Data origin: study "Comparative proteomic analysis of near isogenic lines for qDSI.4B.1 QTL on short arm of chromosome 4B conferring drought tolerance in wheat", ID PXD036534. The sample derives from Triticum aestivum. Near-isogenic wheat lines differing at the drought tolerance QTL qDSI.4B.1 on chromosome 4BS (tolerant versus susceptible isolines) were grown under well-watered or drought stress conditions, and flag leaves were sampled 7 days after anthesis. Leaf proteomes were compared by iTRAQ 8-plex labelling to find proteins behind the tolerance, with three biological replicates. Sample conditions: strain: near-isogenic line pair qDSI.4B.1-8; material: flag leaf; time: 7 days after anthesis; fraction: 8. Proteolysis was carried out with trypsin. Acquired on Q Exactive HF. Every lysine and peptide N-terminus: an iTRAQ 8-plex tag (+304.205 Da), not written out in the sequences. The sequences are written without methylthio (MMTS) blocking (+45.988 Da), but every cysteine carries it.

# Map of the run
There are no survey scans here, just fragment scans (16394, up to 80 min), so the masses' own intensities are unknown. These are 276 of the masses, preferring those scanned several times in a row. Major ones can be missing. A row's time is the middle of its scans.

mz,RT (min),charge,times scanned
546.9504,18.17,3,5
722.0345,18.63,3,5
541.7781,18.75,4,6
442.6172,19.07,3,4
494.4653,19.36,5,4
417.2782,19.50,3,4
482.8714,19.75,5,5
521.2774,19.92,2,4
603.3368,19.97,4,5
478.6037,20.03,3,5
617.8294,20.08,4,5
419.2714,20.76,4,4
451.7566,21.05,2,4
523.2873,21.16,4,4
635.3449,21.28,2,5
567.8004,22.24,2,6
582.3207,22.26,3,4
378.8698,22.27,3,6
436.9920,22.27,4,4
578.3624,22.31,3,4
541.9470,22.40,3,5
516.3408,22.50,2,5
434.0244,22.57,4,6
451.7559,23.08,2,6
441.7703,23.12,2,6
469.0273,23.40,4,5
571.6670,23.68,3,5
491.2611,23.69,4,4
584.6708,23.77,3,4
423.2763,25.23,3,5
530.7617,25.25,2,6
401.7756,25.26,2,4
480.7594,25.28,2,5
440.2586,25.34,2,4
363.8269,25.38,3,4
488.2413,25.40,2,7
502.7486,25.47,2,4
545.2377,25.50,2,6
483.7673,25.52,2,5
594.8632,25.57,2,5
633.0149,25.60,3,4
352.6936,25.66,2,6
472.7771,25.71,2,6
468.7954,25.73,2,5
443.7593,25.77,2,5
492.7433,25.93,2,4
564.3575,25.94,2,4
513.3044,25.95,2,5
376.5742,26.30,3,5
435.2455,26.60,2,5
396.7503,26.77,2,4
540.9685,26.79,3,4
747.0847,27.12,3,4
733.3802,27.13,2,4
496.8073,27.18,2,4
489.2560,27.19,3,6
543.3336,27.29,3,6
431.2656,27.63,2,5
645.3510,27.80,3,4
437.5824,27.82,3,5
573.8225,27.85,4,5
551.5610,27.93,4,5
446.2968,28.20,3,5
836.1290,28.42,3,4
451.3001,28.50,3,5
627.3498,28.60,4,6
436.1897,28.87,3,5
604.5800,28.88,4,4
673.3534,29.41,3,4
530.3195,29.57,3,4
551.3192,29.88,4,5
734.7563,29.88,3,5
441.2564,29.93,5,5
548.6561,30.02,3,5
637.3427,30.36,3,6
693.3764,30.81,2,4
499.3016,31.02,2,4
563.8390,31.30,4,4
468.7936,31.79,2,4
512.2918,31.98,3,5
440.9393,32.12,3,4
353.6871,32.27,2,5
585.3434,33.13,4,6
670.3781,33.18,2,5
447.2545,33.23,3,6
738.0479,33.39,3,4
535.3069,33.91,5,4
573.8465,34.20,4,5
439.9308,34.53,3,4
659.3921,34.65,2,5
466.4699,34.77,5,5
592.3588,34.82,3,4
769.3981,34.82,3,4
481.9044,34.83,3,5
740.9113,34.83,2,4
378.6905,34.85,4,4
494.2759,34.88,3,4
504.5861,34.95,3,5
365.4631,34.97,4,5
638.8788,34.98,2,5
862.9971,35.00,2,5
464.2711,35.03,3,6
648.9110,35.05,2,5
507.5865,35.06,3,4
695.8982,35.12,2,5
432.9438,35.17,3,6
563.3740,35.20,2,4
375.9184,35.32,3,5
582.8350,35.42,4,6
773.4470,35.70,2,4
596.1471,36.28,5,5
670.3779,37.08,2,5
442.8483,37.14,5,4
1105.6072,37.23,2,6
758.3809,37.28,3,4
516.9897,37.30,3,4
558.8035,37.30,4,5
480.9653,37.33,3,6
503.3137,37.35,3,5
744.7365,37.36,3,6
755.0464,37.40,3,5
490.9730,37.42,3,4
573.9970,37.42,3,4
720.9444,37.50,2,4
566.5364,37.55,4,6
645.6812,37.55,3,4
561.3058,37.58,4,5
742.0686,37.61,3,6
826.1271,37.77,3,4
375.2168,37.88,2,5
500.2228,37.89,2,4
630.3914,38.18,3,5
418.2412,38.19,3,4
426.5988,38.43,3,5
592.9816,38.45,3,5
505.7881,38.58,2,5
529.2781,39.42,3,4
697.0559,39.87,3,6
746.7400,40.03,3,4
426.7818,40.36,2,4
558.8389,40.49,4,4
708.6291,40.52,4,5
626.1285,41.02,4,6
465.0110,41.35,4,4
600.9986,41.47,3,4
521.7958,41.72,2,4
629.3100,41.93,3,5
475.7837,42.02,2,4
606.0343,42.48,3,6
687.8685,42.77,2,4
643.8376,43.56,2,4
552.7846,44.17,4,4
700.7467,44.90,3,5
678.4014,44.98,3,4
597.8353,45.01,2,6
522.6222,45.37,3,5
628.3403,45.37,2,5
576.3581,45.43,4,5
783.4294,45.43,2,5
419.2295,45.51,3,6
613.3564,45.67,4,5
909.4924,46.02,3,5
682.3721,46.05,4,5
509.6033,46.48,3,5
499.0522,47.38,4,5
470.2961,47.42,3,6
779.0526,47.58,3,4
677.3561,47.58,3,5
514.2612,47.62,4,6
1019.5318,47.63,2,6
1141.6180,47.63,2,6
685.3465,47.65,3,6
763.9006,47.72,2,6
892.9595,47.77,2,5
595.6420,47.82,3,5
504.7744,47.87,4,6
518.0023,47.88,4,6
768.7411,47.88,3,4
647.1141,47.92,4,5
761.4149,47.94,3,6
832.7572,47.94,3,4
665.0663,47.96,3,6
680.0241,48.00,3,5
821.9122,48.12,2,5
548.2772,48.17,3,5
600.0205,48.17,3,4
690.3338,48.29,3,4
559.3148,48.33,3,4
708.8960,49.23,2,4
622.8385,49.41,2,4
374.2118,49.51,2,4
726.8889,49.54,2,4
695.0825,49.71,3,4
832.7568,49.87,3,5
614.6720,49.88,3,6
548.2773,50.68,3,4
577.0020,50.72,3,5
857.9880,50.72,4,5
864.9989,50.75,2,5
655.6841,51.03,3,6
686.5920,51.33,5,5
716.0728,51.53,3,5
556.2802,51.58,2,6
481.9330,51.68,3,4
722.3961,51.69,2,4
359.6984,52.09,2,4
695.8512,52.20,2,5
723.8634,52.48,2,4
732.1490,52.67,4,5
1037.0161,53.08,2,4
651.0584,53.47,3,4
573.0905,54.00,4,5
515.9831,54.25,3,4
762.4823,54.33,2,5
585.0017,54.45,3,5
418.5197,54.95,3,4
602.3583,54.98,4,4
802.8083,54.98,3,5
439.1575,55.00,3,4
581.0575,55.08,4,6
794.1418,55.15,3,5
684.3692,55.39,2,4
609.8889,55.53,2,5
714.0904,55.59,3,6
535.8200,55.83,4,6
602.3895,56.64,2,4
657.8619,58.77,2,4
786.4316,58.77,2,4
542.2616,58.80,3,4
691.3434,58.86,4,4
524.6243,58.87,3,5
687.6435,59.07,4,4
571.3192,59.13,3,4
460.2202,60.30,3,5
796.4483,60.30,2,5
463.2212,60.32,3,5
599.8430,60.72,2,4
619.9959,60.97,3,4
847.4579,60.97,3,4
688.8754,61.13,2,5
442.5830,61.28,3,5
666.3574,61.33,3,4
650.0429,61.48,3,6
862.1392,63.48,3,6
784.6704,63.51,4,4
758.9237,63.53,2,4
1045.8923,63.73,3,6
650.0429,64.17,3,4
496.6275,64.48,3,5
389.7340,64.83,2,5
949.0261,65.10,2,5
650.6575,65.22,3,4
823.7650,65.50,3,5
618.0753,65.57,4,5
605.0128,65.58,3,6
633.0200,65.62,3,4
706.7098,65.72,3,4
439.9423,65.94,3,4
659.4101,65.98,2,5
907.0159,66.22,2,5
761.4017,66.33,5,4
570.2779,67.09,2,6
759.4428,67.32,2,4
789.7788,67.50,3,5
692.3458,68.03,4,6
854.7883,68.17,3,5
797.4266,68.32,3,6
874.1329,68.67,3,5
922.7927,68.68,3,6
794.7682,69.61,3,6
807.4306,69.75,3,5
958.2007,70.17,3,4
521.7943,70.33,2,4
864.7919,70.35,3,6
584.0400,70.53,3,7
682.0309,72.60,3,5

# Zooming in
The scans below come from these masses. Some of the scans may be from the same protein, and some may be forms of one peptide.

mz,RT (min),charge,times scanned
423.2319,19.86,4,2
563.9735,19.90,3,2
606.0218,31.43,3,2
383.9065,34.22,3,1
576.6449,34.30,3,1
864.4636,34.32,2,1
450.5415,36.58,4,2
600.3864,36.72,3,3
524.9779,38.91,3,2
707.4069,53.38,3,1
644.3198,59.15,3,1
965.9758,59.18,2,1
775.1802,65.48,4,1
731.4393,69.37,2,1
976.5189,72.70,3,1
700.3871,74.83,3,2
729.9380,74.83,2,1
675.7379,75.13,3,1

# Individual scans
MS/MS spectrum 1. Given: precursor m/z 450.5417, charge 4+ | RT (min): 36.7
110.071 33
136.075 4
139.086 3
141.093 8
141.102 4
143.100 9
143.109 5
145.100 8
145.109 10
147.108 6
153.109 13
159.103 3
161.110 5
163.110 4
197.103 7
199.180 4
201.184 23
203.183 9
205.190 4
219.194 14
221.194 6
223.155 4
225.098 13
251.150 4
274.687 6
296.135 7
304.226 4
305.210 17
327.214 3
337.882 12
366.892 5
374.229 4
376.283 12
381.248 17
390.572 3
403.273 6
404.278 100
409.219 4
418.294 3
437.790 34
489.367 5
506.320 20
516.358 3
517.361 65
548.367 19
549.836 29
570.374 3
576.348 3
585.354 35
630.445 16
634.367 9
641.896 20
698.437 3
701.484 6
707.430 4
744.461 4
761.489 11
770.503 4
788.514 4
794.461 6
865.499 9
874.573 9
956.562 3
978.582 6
Putative peptide: VILASHLGRPK - confident, 99%
Protein: Phosphoglycerate kinase, cytosolic (P12783)
Fragment ions: {"110.071": "immonium H", "197.103": "internal-SH-CO", "223.155": "internal-HL-CO", "225.098": "internal-SH", "251.150": "internal-HL", "274.687": "y2++", "296.135": "internal-ASH", "305.210": "tag ion", "327.214": "internal-LGR", "337.882": "y6+++", "366.892": "y7+++", "376.283": "a1", "381.248": "y4++", "390.572": "y8+++", "404.278": "b1", "409.219": "internal-LASH", "437.790": "y5++", "489.367": "a2", "506.320": "y6++", "517.361": "b2", "548.367": "y2", "549.836": "y7++", "576.348": "y8-H2O++", "585.354": "y8++", "630.445": "b3", "641.896": "y9++", "698.437": "y10++", "701.484": "b4", "744.461": "y4-NH3", "761.489": "y4", "770.503": "b5-H2O", "788.514": "b5", "874.573": "y5"}

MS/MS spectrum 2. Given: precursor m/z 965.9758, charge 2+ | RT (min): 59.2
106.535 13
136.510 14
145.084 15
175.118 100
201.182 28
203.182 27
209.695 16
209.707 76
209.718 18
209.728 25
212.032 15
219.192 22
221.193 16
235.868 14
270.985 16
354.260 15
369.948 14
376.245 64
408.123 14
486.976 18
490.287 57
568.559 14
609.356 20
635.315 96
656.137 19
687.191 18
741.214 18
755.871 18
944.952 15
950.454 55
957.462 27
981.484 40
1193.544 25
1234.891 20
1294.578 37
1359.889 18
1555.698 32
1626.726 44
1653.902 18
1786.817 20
Putative peptide: ANFTGADLSDTLMDR - confident, 99%
Protein: Thylakoid lumenal protein TL20.3, chloroplastic (CFC21_083797, A0A9R1L6T8)
Fragment ions: {"175.118": "y1", "376.245": "b1", "490.287": "b2", "609.356": "a3", "635.315": "y5", "950.454": "y8", "957.462": "p-NH3++", "981.484": "b7", "1193.544": "y11", "1294.578": "y12", "1555.698": "y14"}

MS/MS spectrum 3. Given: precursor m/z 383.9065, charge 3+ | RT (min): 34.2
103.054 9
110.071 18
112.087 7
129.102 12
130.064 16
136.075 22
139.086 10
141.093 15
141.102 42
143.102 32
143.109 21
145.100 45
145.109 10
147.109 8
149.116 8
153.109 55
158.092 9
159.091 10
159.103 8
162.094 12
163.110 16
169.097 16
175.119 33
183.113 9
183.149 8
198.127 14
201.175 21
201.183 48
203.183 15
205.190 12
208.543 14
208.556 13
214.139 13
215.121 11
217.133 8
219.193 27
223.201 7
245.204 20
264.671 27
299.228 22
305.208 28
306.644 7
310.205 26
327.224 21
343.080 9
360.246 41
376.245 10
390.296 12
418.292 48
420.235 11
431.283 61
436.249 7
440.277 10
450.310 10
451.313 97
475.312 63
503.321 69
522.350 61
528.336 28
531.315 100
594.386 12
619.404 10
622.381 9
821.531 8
Putative peptide: none found

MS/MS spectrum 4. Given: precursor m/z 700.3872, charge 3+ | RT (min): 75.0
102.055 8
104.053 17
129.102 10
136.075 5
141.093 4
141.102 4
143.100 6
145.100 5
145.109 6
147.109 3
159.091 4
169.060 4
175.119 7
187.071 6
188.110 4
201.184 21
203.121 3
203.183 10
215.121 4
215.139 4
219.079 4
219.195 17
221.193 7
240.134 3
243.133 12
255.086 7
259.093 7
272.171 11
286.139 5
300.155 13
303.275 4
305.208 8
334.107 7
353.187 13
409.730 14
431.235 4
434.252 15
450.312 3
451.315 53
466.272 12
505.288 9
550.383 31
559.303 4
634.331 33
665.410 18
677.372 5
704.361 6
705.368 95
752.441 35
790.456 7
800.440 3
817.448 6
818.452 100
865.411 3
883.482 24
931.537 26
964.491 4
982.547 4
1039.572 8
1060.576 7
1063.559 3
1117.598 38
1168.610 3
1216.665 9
Putative peptide: EAEAIIEGVMSDVK - confident, 99%
Protein: Chloroplast inner envelope protein (A0A3B5ZUP0)
Fragment ions: {"102.055": "immonium E", "104.053": "immonium M", "169.060": "internal-EG-H2O", "187.071": "internal-EG", "215.139": "internal-IE-CO", "219.079": "internal-MS", "243.133": "internal-IE", "286.139": "internal-EGV", "300.155": "internal-IEG", "305.208": "tag ion", "334.107": "internal-MSD", "434.252": "b1", "451.315": "y1", "505.288": "b2", "550.383": "y2", "634.331": "b3", "665.410": "y3", "677.372": "a4", "705.368": "b4", "752.441": "y4", "790.456": "a5", "800.440": "b5-H2O", "818.452": "b5", "883.482": "y5", "931.537": "b6", "982.547": "y6", "1039.572": "y7", "1060.576": "b7", "1117.598": "b8", "1168.610": "y8", "1216.665": "b9"}

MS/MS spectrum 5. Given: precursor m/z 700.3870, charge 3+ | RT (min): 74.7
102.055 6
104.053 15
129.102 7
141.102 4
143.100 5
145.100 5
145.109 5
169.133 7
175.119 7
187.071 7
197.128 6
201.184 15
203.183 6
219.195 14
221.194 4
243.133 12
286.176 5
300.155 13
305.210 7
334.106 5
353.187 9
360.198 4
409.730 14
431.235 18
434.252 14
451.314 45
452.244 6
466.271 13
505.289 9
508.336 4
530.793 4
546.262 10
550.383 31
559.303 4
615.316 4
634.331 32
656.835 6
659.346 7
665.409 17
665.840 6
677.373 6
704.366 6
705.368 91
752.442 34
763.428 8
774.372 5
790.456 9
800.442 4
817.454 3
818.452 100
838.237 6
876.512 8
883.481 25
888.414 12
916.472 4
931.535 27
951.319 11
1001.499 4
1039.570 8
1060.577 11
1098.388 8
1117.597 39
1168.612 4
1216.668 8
The same precursor as scan 4 and at about the same time. Shared peaks include that scan's b9, y1, y2, y3, y4, y5, y7 and y8.
Putative peptide: EAEAIIEGVMSDVK - confident, 99%
Protein: Chloroplast inner envelope protein (A0A3B5ZUP0)
Fragment ions: {"102.055": "immonium E", "104.053": "immonium M", "187.071": "internal-EG", "243.133": "internal-IE", "300.155": "internal-IEG", "305.210": "tag ion", "334.106": "internal-MSD", "434.252": "b1", "451.314": "y1", "505.289": "b2", "550.383": "y2", "634.331": "b3", "665.409": "y3", "677.373": "a4", "705.368": "b4", "752.442": "y4", "790.456": "a5", "800.442": "b5-H2O", "818.452": "b5", "883.481": "y5", "931.535": "b6", "1039.570": "y7", "1060.577": "b7", "1117.597": "b8", "1168.612": "y8", "1216.668": "b9"}

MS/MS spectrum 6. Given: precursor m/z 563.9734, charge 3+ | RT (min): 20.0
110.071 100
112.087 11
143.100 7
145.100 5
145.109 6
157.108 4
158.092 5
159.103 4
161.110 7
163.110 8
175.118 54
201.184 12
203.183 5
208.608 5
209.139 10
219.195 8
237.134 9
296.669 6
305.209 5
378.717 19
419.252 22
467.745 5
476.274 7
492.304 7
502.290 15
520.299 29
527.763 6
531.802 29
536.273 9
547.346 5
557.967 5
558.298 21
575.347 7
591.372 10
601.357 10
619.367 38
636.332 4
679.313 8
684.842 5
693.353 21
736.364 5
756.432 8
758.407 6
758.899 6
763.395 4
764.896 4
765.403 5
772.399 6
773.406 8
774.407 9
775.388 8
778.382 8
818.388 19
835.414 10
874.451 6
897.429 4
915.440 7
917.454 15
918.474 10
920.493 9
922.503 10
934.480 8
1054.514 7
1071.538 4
Putative peptide: NTVHVNENFRR - confident, 99%
Protein: Thylakoid lumenal protein TL20.3, chloroplastic (CFC21_083797, A0A9R1L6T8)
Fragment ions: {"110.071": "immonium H", "112.087": "immonium R-NH3", "157.108": "y1-H2O", "158.092": "y1-NH3", "175.118": "y1", "209.139": "internal-VH-CO", "237.134": "internal-VH", "296.669": "y4++", "305.209": "tag ion", "378.717": "b4++", "419.252": "b1", "467.745": "y7++", "476.274": "b6-H2O++", "492.304": "a2", "502.290": "b2-H2O", "520.299": "b2", "527.763": "y8-NH3++", "536.273": "y8++", "557.967": "p-H2O+++", "558.298": "p-NH3+++", "591.372": "a3", "601.357": "b3-H2O", "619.367": "b3", "636.332": "y10++", "756.432": "b4", "758.407": "b10++", "818.388": "y6-NH3", "835.414": "y6", "917.454": "y7-NH3", "934.480": "y7", "1054.514": "y8-NH3", "1071.538": "y8"}

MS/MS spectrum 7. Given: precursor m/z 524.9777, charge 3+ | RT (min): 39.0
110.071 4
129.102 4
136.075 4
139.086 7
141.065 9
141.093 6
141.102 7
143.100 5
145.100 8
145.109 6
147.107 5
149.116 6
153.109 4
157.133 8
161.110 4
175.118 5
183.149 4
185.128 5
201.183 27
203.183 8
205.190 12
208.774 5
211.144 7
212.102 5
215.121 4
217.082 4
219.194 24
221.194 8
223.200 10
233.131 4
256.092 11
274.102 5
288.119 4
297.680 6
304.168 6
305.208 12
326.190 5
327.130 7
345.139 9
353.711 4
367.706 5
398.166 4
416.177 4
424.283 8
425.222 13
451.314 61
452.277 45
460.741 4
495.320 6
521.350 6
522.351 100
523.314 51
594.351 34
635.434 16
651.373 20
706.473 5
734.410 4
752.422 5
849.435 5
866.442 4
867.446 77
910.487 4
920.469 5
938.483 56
Putative peptide: FAAGTDAIAK - confident, 99%
Protein: Phosphoglycerate kinase, cytosolic (P12783)
Fragment ions: {"157.133": "internal-AI-CO", "185.128": "internal-AI", "217.082": "internal-TD", "256.092": "internal-GTD-H2O", "274.102": "internal-GTD", "288.119": "internal-TDA", "305.208": "tag ion", "345.139": "internal-AGTD", "424.283": "a1", "451.314": "y1", "452.277": "b1", "495.320": "a2", "522.351": "y2", "523.314": "b2", "594.351": "b3", "635.434": "y3", "651.373": "b4", "706.473": "y4", "734.410": "b5-H2O", "752.422": "b5", "849.435": "b6-H2O", "867.446": "b6", "910.487": "a7", "920.469": "b7-H2O", "938.483": "b7"}

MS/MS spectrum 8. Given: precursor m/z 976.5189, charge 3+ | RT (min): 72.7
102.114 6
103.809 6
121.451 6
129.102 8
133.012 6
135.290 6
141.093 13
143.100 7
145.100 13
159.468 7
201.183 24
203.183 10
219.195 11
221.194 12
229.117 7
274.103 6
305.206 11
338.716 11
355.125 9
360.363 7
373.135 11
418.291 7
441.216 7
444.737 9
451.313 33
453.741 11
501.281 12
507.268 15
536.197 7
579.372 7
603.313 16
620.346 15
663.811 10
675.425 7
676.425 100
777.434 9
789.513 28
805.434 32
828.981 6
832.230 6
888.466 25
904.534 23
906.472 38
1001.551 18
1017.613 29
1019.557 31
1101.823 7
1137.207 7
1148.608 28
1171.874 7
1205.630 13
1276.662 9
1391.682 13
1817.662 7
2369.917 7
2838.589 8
Putative peptide: SDLGGATIEGADFSDAVIDLPQK - confident, 99%
Protein: Thylakoid lumenal protein TL20.3, chloroplastic (CFC21_083797, A0A9R1L6T8)
Fragment ions: {"229.117": "internal-DL", "274.103": "internal-SDA", "338.716": "y3++", "373.135": "internal-EGAD", "451.313": "y1", "507.268": "b2", "579.372": "y2", "620.346": "b3", "676.425": "y3", "777.434": "a6", "789.513": "y4", "805.434": "b6", "888.466": "b7-H2O", "904.534": "y5", "906.472": "b7", "1001.551": "b8-H2O", "1017.613": "y6", "1019.557": "b8", "1148.608": "b9", "1205.630": "b10", "1276.662": "b11", "1391.682": "b12"}

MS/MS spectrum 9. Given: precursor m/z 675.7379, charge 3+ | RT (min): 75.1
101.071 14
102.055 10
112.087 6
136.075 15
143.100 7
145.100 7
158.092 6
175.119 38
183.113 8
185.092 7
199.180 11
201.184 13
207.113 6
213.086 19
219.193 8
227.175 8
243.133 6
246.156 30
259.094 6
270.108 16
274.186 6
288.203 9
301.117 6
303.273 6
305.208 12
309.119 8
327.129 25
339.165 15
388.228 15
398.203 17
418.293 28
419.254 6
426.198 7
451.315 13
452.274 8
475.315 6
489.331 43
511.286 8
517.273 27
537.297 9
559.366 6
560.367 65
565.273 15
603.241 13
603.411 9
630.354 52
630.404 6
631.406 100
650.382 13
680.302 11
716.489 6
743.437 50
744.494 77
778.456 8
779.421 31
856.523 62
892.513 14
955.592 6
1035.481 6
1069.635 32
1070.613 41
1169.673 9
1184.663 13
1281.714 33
Putative peptide: LAAALPDGGVLLLENVR - confident, 99%
Protein: Phosphoglycerate kinase, cytosolic (P12783)
Fragment ions: {"102.055": "immonium E", "112.087": "immonium R-NH3", "158.092": "y1-NH3", "175.119": "y1", "185.092": "internal-PD-CO", "199.180": "internal-LL-CO", "213.086": "internal-PD", "227.175": "internal-LL", "243.133": "internal-LE", "270.108": "internal-PDG", "274.186": "y2", "327.129": "internal-PDGG", "388.228": "y3", "418.293": "b1", "426.198": "internal-PDGGV", "489.331": "b2", "517.273": "y4", "560.367": "b3", "603.411": "a4", "630.354": "y5", "631.406": "b4", "743.437": "y6", "744.494": "b5", "856.523": "y7", "955.592": "y8", "1069.635": "y10", "1070.613": "b9", "1169.673": "b10", "1184.663": "y11", "1281.714": "y12"}
Likely interfering peptide: TMLEIVNQLDGFDAR, charge 3, m/z 676.02; its peaks: y2 246.156, b2 537.297, y5 565.273, b3 650.382, y6 680.302, b4 779.421, b5 892.513, y9 1035.481

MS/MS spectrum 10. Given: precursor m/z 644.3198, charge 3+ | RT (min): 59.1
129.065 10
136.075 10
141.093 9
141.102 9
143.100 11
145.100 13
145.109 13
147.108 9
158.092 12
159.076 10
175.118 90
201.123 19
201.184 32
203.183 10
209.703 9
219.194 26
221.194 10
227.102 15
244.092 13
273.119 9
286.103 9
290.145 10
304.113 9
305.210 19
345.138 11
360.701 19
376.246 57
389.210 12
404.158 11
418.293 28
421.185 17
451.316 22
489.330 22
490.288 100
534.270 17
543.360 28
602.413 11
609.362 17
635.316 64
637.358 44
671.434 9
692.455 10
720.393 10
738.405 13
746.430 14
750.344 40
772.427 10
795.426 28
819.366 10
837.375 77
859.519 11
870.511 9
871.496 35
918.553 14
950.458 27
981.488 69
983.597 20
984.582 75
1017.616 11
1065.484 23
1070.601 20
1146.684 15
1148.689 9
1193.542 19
Same neutral mass as scan 2, in a different charge state and at about the same time. Shared peaks include that scan's b1, b2, b7, y1, y5, y8 and y11.
Putative peptide: ANFTGADLSDTLMDR - confident, 99%
Protein: Thylakoid lumenal protein TL20.3, chloroplastic (CFC21_083797, A0A9R1L6T8)
Fragment ions: {"129.065": "internal-GA", "158.092": "y1-NH3", "159.076": "internal-TG", "175.118": "y1", "201.123": "internal-LS", "244.092": "internal-GAD", "273.119": "y2-NH3", "286.103": "internal-SDT-H2O", "290.145": "y2", "304.113": "internal-SDT", "305.210": "tag ion", "345.138": "internal-TGAD", "376.246": "b1", "404.158": "y3-NH3", "421.185": "y3", "490.288": "b2", "534.270": "y4", "609.362": "a3", "635.316": "y5", "637.358": "b3", "720.393": "b4-H2O", "738.405": "b4", "750.344": "y6", "795.426": "b5", "819.366": "y7-H2O", "837.375": "y7", "950.458": "y8", "981.488": "b7", "1065.484": "y9", "1193.542": "y11"}

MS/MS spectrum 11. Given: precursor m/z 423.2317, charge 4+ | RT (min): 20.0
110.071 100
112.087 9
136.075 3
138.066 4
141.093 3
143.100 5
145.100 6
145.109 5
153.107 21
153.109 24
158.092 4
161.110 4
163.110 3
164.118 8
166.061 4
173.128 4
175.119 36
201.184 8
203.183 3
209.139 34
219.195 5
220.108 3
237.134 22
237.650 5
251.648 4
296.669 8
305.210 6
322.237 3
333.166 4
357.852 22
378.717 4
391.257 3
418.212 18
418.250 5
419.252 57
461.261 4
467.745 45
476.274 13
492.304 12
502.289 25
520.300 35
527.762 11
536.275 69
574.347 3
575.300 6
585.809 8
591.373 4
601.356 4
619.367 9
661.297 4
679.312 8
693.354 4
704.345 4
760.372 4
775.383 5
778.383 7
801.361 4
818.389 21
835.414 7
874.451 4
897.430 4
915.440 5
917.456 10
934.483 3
The same neutral mass as scan 6, at another charge and at about the same time. The peaks in common include scan 6's b3, b4++, y1, y4++, y6, y7, y7++ and y8++.
Putative peptide: NTVHVNENFRR - confident, 99%
Protein: Thylakoid lumenal protein TL20.3, chloroplastic (CFC21_083797, A0A9R1L6T8)
Fragment ions: {"110.071": "immonium H", "112.087": "immonium R-NH3", "158.092": "y1-NH3", "175.119": "y1", "209.139": "internal-VH-CO", "237.134": "internal-VH", "296.669": "y4++", "305.210": "tag ion", "357.852": "y8+++", "378.717": "b4++", "391.257": "a1", "418.212": "y6++", "419.252": "b1", "461.261": "y3-NH3", "467.745": "y7++", "476.274": "b6-H2O++", "492.304": "a2", "502.289": "b2-H2O", "520.300": "b2", "527.762": "y8-NH3++", "536.275": "y8++", "575.300": "y4-NH3", "585.809": "y9++", "591.373": "a3", "601.356": "b3-H2O", "619.367": "b3", "704.345": "y5-NH3", "818.389": "y6-NH3", "835.414": "y6", "917.456": "y7-NH3", "934.483": "y7"}

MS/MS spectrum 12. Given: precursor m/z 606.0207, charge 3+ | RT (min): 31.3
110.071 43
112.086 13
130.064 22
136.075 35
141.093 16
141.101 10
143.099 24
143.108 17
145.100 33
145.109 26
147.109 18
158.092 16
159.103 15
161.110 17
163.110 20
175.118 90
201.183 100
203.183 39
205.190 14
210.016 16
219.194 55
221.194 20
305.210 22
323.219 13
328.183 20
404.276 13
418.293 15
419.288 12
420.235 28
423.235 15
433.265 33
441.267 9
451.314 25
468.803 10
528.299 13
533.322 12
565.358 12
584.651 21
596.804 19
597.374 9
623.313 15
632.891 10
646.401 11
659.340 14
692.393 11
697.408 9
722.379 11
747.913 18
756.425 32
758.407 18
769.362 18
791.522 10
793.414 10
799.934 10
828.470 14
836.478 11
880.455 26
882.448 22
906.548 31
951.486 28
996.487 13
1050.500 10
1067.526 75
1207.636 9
Putative peptide: QKASAVAEFTR - confident, 99%
Protein: Mitochondrial outer membrane protein porin 5 (CFC21_051256, A0A9R1GMK8)
Fragment ions: {"112.086": "immonium R-NH3", "158.092": "y1-NH3", "175.118": "y1", "305.210": "tag ion", "423.235": "y3", "433.265": "b1", "468.803": "b3++", "597.374": "b6++", "623.313": "y5", "632.891": "b7++", "692.393": "y10++", "697.408": "b8++", "722.379": "y6", "793.414": "y7", "880.455": "y8", "951.486": "y9"}

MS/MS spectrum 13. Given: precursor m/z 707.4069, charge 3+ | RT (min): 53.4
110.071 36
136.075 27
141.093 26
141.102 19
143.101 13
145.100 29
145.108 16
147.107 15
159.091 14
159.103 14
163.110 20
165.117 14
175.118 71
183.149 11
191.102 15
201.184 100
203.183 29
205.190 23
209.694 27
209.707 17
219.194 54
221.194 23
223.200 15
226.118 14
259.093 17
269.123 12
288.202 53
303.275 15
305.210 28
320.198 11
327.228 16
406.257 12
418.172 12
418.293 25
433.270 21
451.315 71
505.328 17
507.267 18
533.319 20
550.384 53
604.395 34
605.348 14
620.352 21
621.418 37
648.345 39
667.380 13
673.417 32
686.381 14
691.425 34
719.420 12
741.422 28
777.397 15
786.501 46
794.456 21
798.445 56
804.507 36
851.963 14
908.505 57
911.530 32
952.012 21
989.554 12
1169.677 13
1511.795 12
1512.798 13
Putative peptide: LDDEKLGPLNELR - confident, 99%
Protein: Chloroplast inner envelope protein (A0A3B5ZUP0)
Fragment ions: {"175.118": "y1", "288.202": "y2", "305.210": "tag ion", "418.293": "b1", "505.328": "a2", "533.319": "b2", "605.348": "b5++", "620.352": "a3", "648.345": "b3", "741.422": "y6", "777.397": "b4", "794.456": "y11++", "798.445": "y7", "851.963": "y12++", "908.505": "b11-NH3++", "911.530": "y8"}

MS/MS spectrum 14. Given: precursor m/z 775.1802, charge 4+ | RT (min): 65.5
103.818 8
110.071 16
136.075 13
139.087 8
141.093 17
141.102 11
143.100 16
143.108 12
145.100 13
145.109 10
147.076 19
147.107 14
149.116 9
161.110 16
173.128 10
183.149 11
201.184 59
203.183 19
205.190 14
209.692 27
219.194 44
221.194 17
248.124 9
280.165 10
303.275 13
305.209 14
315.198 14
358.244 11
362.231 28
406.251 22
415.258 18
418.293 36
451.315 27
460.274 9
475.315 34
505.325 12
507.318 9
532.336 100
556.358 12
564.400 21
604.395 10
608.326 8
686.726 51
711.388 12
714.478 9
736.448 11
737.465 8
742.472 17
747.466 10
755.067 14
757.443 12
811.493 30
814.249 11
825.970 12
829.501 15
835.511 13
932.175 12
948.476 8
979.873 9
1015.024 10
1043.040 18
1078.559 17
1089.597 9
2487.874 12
Putative peptide: GLGPISLAGDFDHDKMVGDLK - confident, 99%
Protein: Chloroplast inner envelope protein (A0A3B5ZUP0)
Fragment ions: {"110.071": "immonium H", "305.209": "tag ion", "362.231": "b1", "451.315": "y1", "475.315": "b2", "532.336": "b3", "564.400": "y2", "711.388": "b15+++", "714.478": "a5", "736.448": "y4", "742.472": "b5", "755.067": "b16+++", "757.443": "y8++", "811.493": "b6-H2O", "825.970": "y9++", "829.501": "b6", "835.511": "y5", "1043.040": "y13++", "1078.559": "y14++"}

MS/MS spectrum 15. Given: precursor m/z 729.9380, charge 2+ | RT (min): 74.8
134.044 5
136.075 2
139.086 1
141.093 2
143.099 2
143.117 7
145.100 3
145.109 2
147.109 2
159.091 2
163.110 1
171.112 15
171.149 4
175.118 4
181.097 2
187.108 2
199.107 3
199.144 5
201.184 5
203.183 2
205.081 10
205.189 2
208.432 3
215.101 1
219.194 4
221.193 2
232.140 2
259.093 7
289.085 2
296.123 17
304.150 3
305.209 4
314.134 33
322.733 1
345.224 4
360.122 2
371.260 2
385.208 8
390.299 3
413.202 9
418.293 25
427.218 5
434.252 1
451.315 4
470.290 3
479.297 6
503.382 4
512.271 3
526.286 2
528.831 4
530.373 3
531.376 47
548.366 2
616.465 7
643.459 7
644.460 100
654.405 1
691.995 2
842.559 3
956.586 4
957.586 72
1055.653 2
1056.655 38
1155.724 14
Putative peptide: LLLPTDVVVAD - confident, 99%
Protein: Phosphoglycerate kinase, cytosolic (P12783)
Fragment ions: {"134.044": "y1", "143.117": "internal-VA-CO", "171.112": "internal-VA", "171.149": "internal-VV-CO", "181.097": "internal-PT-H2O", "187.108": "internal-DV-CO", "199.107": "internal-PT", "199.144": "internal-VV", "205.081": "y2", "215.101": "internal-DV", "296.123": "internal-PTD-H2O", "304.150": "y3", "305.209": "tag ion", "314.134": "internal-PTD", "385.208": "y4-H2O", "390.299": "a1", "413.202": "internal-PTDV", "418.293": "b1", "427.218": "internal-LPTD", "503.382": "a2", "512.271": "internal-PTDVV", "531.376": "b2", "616.465": "a3", "644.460": "b3", "842.559": "b5", "957.586": "b6", "1056.655": "b7", "1155.724": "b8"}

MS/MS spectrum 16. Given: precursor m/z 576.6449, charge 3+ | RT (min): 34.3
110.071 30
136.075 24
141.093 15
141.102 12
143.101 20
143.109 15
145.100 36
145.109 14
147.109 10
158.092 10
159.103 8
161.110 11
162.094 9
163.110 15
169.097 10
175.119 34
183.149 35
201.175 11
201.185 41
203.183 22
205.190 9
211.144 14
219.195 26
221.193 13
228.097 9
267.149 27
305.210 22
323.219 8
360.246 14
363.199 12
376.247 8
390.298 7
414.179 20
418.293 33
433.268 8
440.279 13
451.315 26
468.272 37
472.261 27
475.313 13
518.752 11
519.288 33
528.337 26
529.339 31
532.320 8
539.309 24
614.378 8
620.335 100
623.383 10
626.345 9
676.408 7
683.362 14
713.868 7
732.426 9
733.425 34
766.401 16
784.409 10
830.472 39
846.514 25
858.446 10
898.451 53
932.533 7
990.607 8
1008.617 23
Putative peptide: YASGTNPITGVSTR - confident, 99%
Protein: Thylakoid lumenal protein TL20.3, chloroplastic (CFC21_083797, A0A9R1L6T8)
Fragment ions: {"136.075": "immonium Y", "158.092": "y1-NH3", "175.119": "y1", "305.210": "tag ion", "363.199": "y3", "440.279": "a1", "468.272": "b1", "519.288": "y5", "539.309": "b2", "620.335": "y6", "626.345": "b3", "683.362": "b4", "733.425": "y7", "766.401": "b5-H2O", "784.409": "b5", "830.472": "y8", "898.451": "b6"}

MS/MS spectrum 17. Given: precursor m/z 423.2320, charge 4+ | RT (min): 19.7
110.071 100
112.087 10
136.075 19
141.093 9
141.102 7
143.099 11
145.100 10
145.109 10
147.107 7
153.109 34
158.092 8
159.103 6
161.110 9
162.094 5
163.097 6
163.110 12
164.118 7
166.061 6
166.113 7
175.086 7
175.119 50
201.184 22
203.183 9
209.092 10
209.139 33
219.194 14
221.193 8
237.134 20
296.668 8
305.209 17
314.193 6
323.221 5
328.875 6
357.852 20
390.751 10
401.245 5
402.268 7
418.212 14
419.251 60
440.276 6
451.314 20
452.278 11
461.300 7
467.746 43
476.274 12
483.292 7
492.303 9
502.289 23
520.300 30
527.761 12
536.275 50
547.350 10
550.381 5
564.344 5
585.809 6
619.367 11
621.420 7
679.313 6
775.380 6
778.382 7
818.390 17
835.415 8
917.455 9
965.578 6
The same neutral mass as scan 6, at another charge and at about the same time. The peaks in common include scan 6's b1, b2, b3, y1, y4++, y6, y7++ and y8++.
Putative peptide: NTVHVNENFRR - confident, 99%
Protein: Thylakoid lumenal protein TL20.3, chloroplastic (CFC21_083797, A0A9R1L6T8)
Fragment ions: {"110.071": "immonium H", "112.087": "immonium R-NH3", "158.092": "y1-NH3", "166.113": "y2++", "175.119": "y1", "209.139": "internal-VH-CO", "237.134": "internal-VH", "296.668": "y4++", "314.193": "y2-NH3", "357.852": "y8+++", "418.212": "y6++", "419.251": "b1", "467.746": "y7++", "492.303": "a2", "502.289": "b2-H2O", "520.300": "b2", "527.761": "y8-NH3++", "536.275": "y8++", "585.809": "y9++", "619.367": "b3", "818.390": "y6-NH3", "835.415": "y6", "917.455": "y7-NH3"}

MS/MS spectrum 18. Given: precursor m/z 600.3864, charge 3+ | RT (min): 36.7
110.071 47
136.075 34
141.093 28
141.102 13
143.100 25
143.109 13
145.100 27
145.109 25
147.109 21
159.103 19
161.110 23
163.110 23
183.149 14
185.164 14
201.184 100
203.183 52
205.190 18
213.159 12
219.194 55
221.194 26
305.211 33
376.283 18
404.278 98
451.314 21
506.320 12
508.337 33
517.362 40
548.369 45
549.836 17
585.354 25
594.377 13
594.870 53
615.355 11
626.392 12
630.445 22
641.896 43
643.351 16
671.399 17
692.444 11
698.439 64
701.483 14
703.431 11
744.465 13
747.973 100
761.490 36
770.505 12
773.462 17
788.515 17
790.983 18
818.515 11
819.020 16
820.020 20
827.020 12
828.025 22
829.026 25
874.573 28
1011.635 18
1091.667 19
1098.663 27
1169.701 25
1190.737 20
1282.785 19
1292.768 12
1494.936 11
The same neutral mass as scan 1, at another charge and at about the same time. Shared peaks include scan 1's y2, y4, y5, y6++, y7++, y8++, y9++ and y10++.
Putative peptide: VILASHLGRPK - confident, 99%
Protein: Phosphoglycerate kinase, cytosolic (P12783)
Fragment ions: {"110.071": "immonium H", "305.211": "tag ion", "376.283": "a1", "404.278": "b1", "451.314": "y1", "506.320": "y6++", "517.362": "b2", "548.369": "y2", "549.836": "y7++", "585.354": "y8++", "594.377": "p-H2O+++", "626.392": "b9++", "630.445": "b3", "641.896": "y9++", "698.439": "y10++", "701.483": "b4", "744.465": "y4-NH3", "761.490": "y4", "770.505": "b5-H2O", "788.515": "b5", "874.573": "y5", "1011.635": "y6", "1098.663": "y7", "1169.701": "y8", "1282.785": "y9"}

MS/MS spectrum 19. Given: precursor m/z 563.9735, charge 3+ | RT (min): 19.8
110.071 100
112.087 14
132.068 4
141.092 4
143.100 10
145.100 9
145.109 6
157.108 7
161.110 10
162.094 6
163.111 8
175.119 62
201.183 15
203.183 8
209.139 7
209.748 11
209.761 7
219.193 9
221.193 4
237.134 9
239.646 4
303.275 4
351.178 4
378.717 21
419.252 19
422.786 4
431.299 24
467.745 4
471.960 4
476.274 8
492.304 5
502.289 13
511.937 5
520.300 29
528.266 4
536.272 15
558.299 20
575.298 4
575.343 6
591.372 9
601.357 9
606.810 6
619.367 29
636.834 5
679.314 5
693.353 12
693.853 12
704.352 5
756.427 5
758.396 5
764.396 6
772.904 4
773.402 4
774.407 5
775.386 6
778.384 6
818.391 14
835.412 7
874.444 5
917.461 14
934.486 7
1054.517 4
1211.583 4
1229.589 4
Same neutral mass as scan 17, in a different charge state and at about the same time. The peaks in common include that scan's b1, b2, b3, y1, y6, y7++ and y8++.
Putative peptide: NTVHVNENFRR - confident, 99%
Protein: Thylakoid lumenal protein TL20.3, chloroplastic (CFC21_083797, A0A9R1L6T8)
Fragment ions: {"110.071": "immonium H", "112.087": "immonium R-NH3", "157.108": "y1-H2O", "175.119": "y1", "209.139": "internal-VH-CO", "237.134": "internal-VH", "239.646": "y3++", "351.178": "internal-HVN", "378.717": "b4++", "419.252": "b1", "467.745": "y7++", "492.304": "a2", "502.289": "b2-H2O", "520.300": "b2", "536.272": "y8++", "558.299": "p-NH3+++", "575.298": "y4-NH3", "591.372": "a3", "601.357": "b3-H2O", "606.810": "b8++", "619.367": "b3", "756.427": "b4", "758.396": "b10++", "818.391": "y6-NH3", "835.412": "y6", "917.461": "y7-NH3", "934.486": "y7", "1054.517": "y8-NH3"}

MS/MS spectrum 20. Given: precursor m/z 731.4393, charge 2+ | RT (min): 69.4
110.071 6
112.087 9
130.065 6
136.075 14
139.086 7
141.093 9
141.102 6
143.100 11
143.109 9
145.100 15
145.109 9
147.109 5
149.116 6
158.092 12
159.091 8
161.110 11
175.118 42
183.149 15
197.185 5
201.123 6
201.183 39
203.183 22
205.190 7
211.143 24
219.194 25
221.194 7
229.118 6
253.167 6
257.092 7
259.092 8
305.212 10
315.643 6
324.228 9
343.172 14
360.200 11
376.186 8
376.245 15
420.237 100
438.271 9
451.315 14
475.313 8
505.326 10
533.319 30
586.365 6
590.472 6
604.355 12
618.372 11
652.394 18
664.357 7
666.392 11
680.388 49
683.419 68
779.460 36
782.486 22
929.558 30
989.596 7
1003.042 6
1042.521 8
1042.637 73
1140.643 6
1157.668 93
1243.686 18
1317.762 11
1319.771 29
Putative peptide: DLFVPLINAR - confident, 99%
Protein: Cytochrome P450 (A0A3B5YXS8)
Fragment ions: {"112.087": "immonium R-NH3", "158.092": "y1-NH3", "175.118": "y1", "183.149": "internal-PL-CO", "211.143": "internal-PL", "305.212": "tag ion", "324.228": "internal-PLI", "343.172": "y3-NH3", "360.200": "y3", "420.237": "b1", "438.271": "internal-PLIN", "505.326": "a2", "533.319": "b2", "586.365": "y5", "652.394": "a3", "666.392": "y6-NH3", "680.388": "b3", "683.419": "y6", "779.460": "b4", "782.486": "y7", "929.558": "y8", "989.596": "b6", "1042.637": "y9"}

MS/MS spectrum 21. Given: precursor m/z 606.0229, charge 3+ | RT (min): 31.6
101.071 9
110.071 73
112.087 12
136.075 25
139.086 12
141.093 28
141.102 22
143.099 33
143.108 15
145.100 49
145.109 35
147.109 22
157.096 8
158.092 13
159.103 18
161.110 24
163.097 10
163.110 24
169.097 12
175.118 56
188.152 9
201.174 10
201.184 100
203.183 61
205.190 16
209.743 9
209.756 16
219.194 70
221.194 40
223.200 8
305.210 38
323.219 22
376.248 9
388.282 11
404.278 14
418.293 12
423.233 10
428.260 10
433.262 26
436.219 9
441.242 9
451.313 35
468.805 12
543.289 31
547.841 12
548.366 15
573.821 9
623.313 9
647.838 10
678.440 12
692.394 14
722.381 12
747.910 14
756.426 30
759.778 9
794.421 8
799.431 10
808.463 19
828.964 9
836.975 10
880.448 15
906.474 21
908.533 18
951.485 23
Same precursor as scan 12 and at about the same time. The peaks in common include that scan's b3++, y1, y3, y5, y6, y8, y9 and y10++.
Putative peptide: QKASAVAEFTR - fairly confident, 90%
Protein: Mitochondrial outer membrane protein porin 5 (CFC21_051256, A0A9R1GMK8)
Fragment ions: {"101.071": "immonium Q", "112.087": "immonium R-NH3", "158.092": "y1-NH3", "175.118": "y1", "305.210": "tag ion", "423.233": "y3", "468.805": "b3++", "547.841": "b5++", "623.313": "y5", "692.394": "y10++", "722.381": "y6", "880.448": "y8", "908.533": "p++", "951.485": "y9"}

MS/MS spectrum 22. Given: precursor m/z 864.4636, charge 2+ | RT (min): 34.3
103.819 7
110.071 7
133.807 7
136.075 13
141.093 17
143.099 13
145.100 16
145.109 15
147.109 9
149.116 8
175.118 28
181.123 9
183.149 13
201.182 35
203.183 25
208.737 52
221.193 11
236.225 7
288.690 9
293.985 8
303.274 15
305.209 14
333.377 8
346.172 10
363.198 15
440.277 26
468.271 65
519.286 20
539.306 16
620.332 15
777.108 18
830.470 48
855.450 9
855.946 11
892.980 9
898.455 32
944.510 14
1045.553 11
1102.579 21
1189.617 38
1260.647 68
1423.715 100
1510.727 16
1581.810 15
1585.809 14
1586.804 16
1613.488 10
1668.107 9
Same neutral mass as scan 16, in a different charge state and at about the same time. Shared peaks include scan 16's b1, b2, b6, y1, y3, y5, y6 and y8.
Putative peptide: YASGTNPITGVSTR - confident, 99%
Protein: Thylakoid lumenal protein TL20.3, chloroplastic (CFC21_083797, A0A9R1L6T8)
Fragment ions: {"136.075": "immonium Y", "175.118": "y1", "305.209": "tag ion", "346.172": "y3-NH3", "363.198": "y3", "440.277": "a1", "468.271": "b1", "519.286": "y5", "539.306": "b2", "620.332": "y6", "830.470": "y8", "855.450": "p-H2O++", "855.946": "p-NH3++", "898.455": "b6", "944.510": "y9", "1045.553": "y10", "1102.579": "y11", "1189.617": "y12", "1260.647": "y13"}

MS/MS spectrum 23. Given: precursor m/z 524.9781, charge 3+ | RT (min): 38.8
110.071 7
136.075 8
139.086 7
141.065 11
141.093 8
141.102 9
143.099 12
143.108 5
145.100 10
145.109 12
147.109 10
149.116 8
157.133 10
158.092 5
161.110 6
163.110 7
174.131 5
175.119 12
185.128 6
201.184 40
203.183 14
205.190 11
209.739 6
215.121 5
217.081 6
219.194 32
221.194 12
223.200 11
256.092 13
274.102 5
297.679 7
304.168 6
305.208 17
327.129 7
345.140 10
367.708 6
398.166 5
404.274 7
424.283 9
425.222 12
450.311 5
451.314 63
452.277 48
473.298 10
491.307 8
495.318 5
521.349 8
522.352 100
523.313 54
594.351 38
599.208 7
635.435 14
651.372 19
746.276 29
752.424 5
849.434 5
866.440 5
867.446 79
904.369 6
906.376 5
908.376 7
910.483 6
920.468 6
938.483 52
The same precursor as scan 7 and at about the same time. The peaks in common include that scan's b3, b4, b5, b6, b7, y1, y2 and y3.
Putative peptide: FAAGTDAIAK - confident, 99%
Protein: Phosphoglycerate kinase, cytosolic (P12783)
Fragment ions: {"157.133": "internal-AI-CO", "185.128": "internal-AI", "217.081": "internal-TD", "256.092": "internal-GTD-H2O", "274.102": "internal-GTD", "305.208": "tag ion", "345.140": "internal-AGTD", "424.283": "a1", "451.314": "y1", "452.277": "b1", "495.318": "a2", "522.352": "y2", "523.313": "b2", "594.351": "b3", "635.435": "y3", "651.372": "b4", "752.424": "b5", "849.434": "b6-H2O", "867.446": "b6", "910.483": "a7", "920.468": "b7-H2O", "938.483": "b7"}

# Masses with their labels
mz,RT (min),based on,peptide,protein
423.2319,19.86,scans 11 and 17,NTVHVNENFRR,"Thylakoid lumenal protein TL20.3, chloroplastic (A0A9R1L6T8)"
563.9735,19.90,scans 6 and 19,NTVHVNENFRR,"Thylakoid lumenal protein TL20.3, chloroplastic (A0A9R1L6T8)"
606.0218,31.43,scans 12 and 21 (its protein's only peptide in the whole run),QKASAVAEFTR,Mitochondrial outer membrane protein porin 5 (A0A9R1GMK8) (rests on one peptide)
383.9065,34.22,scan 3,not assigned,-
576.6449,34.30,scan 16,YASGTNPITGVSTR,"Thylakoid lumenal protein TL20.3, chloroplastic (A0A9R1L6T8)"
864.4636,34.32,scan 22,YASGTNPITGVSTR,"Thylakoid lumenal protein TL20.3, chloroplastic (A0A9R1L6T8)"
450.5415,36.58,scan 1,VILASHLGRPK,"Phosphoglycerate kinase, cytosolic (P12783)"
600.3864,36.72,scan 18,VILASHLGRPK,"Phosphoglycerate kinase, cytosolic (P12783)"
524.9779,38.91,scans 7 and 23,FAAGTDAIAK,"Phosphoglycerate kinase, cytosolic (P12783)"
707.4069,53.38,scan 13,LDDEKLGPLNELR,Chloroplast inner envelope protein (A0A3B5ZUP0)
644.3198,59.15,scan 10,ANFTGADLSDTLMDR,"Thylakoid lumenal protein TL20.3, chloroplastic (A0A9R1L6T8)"
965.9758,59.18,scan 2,ANFTGADLSDTLMDR,"Thylakoid lumenal protein TL20.3, chloroplastic (A0A9R1L6T8)"
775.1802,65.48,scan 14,GLGPISLAGDFDHDKMVGDLK,Chloroplast inner envelope protein (A0A3B5ZUP0)
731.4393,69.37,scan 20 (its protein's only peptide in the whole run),DLFVPLINAR,Cytochrome P450 (A0A3B5YXS8) (rests on one peptide)
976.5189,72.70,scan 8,SDLGGATIEGADFSDAVIDLPQK,"Thylakoid lumenal protein TL20.3, chloroplastic (A0A9R1L6T8)"
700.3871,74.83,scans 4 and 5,EAEAIIEGVMSDVK,Chloroplast inner envelope protein (A0A3B5ZUP0)
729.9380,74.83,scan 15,LLLPTDVVVAD,"Phosphoglycerate kinase, cytosolic (P12783)"
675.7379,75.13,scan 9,LAAALPDGGVLLLENVR,"Phosphoglycerate kinase, cytosolic (P12783)"

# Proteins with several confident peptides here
- Scans 1, 7, 9, 15, 18 and 23: 4 peptides of Phosphoglycerate kinase, cytosolic (P12783). These scans cover residues 59-69, 106-122, 265-275 and 332-341 of its 401 residues.
- Scans 2, 6, 8, 10, 11, 16, 17, 19 and 22: 4 peptides of Thylakoid lumenal protein TL20.3, chloroplastic (CFC21_083797, A0A9R1L6T8). These scans cover residues 136-146, 177-191, 212-234 and 240-253 of its 298 residues.
- Scans 4, 5, 13 and 14: 3 peptides of Chloroplast inner envelope protein (A0A3B5ZUP0). These scans cover residues 371-391, 407-419 and 428-441 of its 446 residues.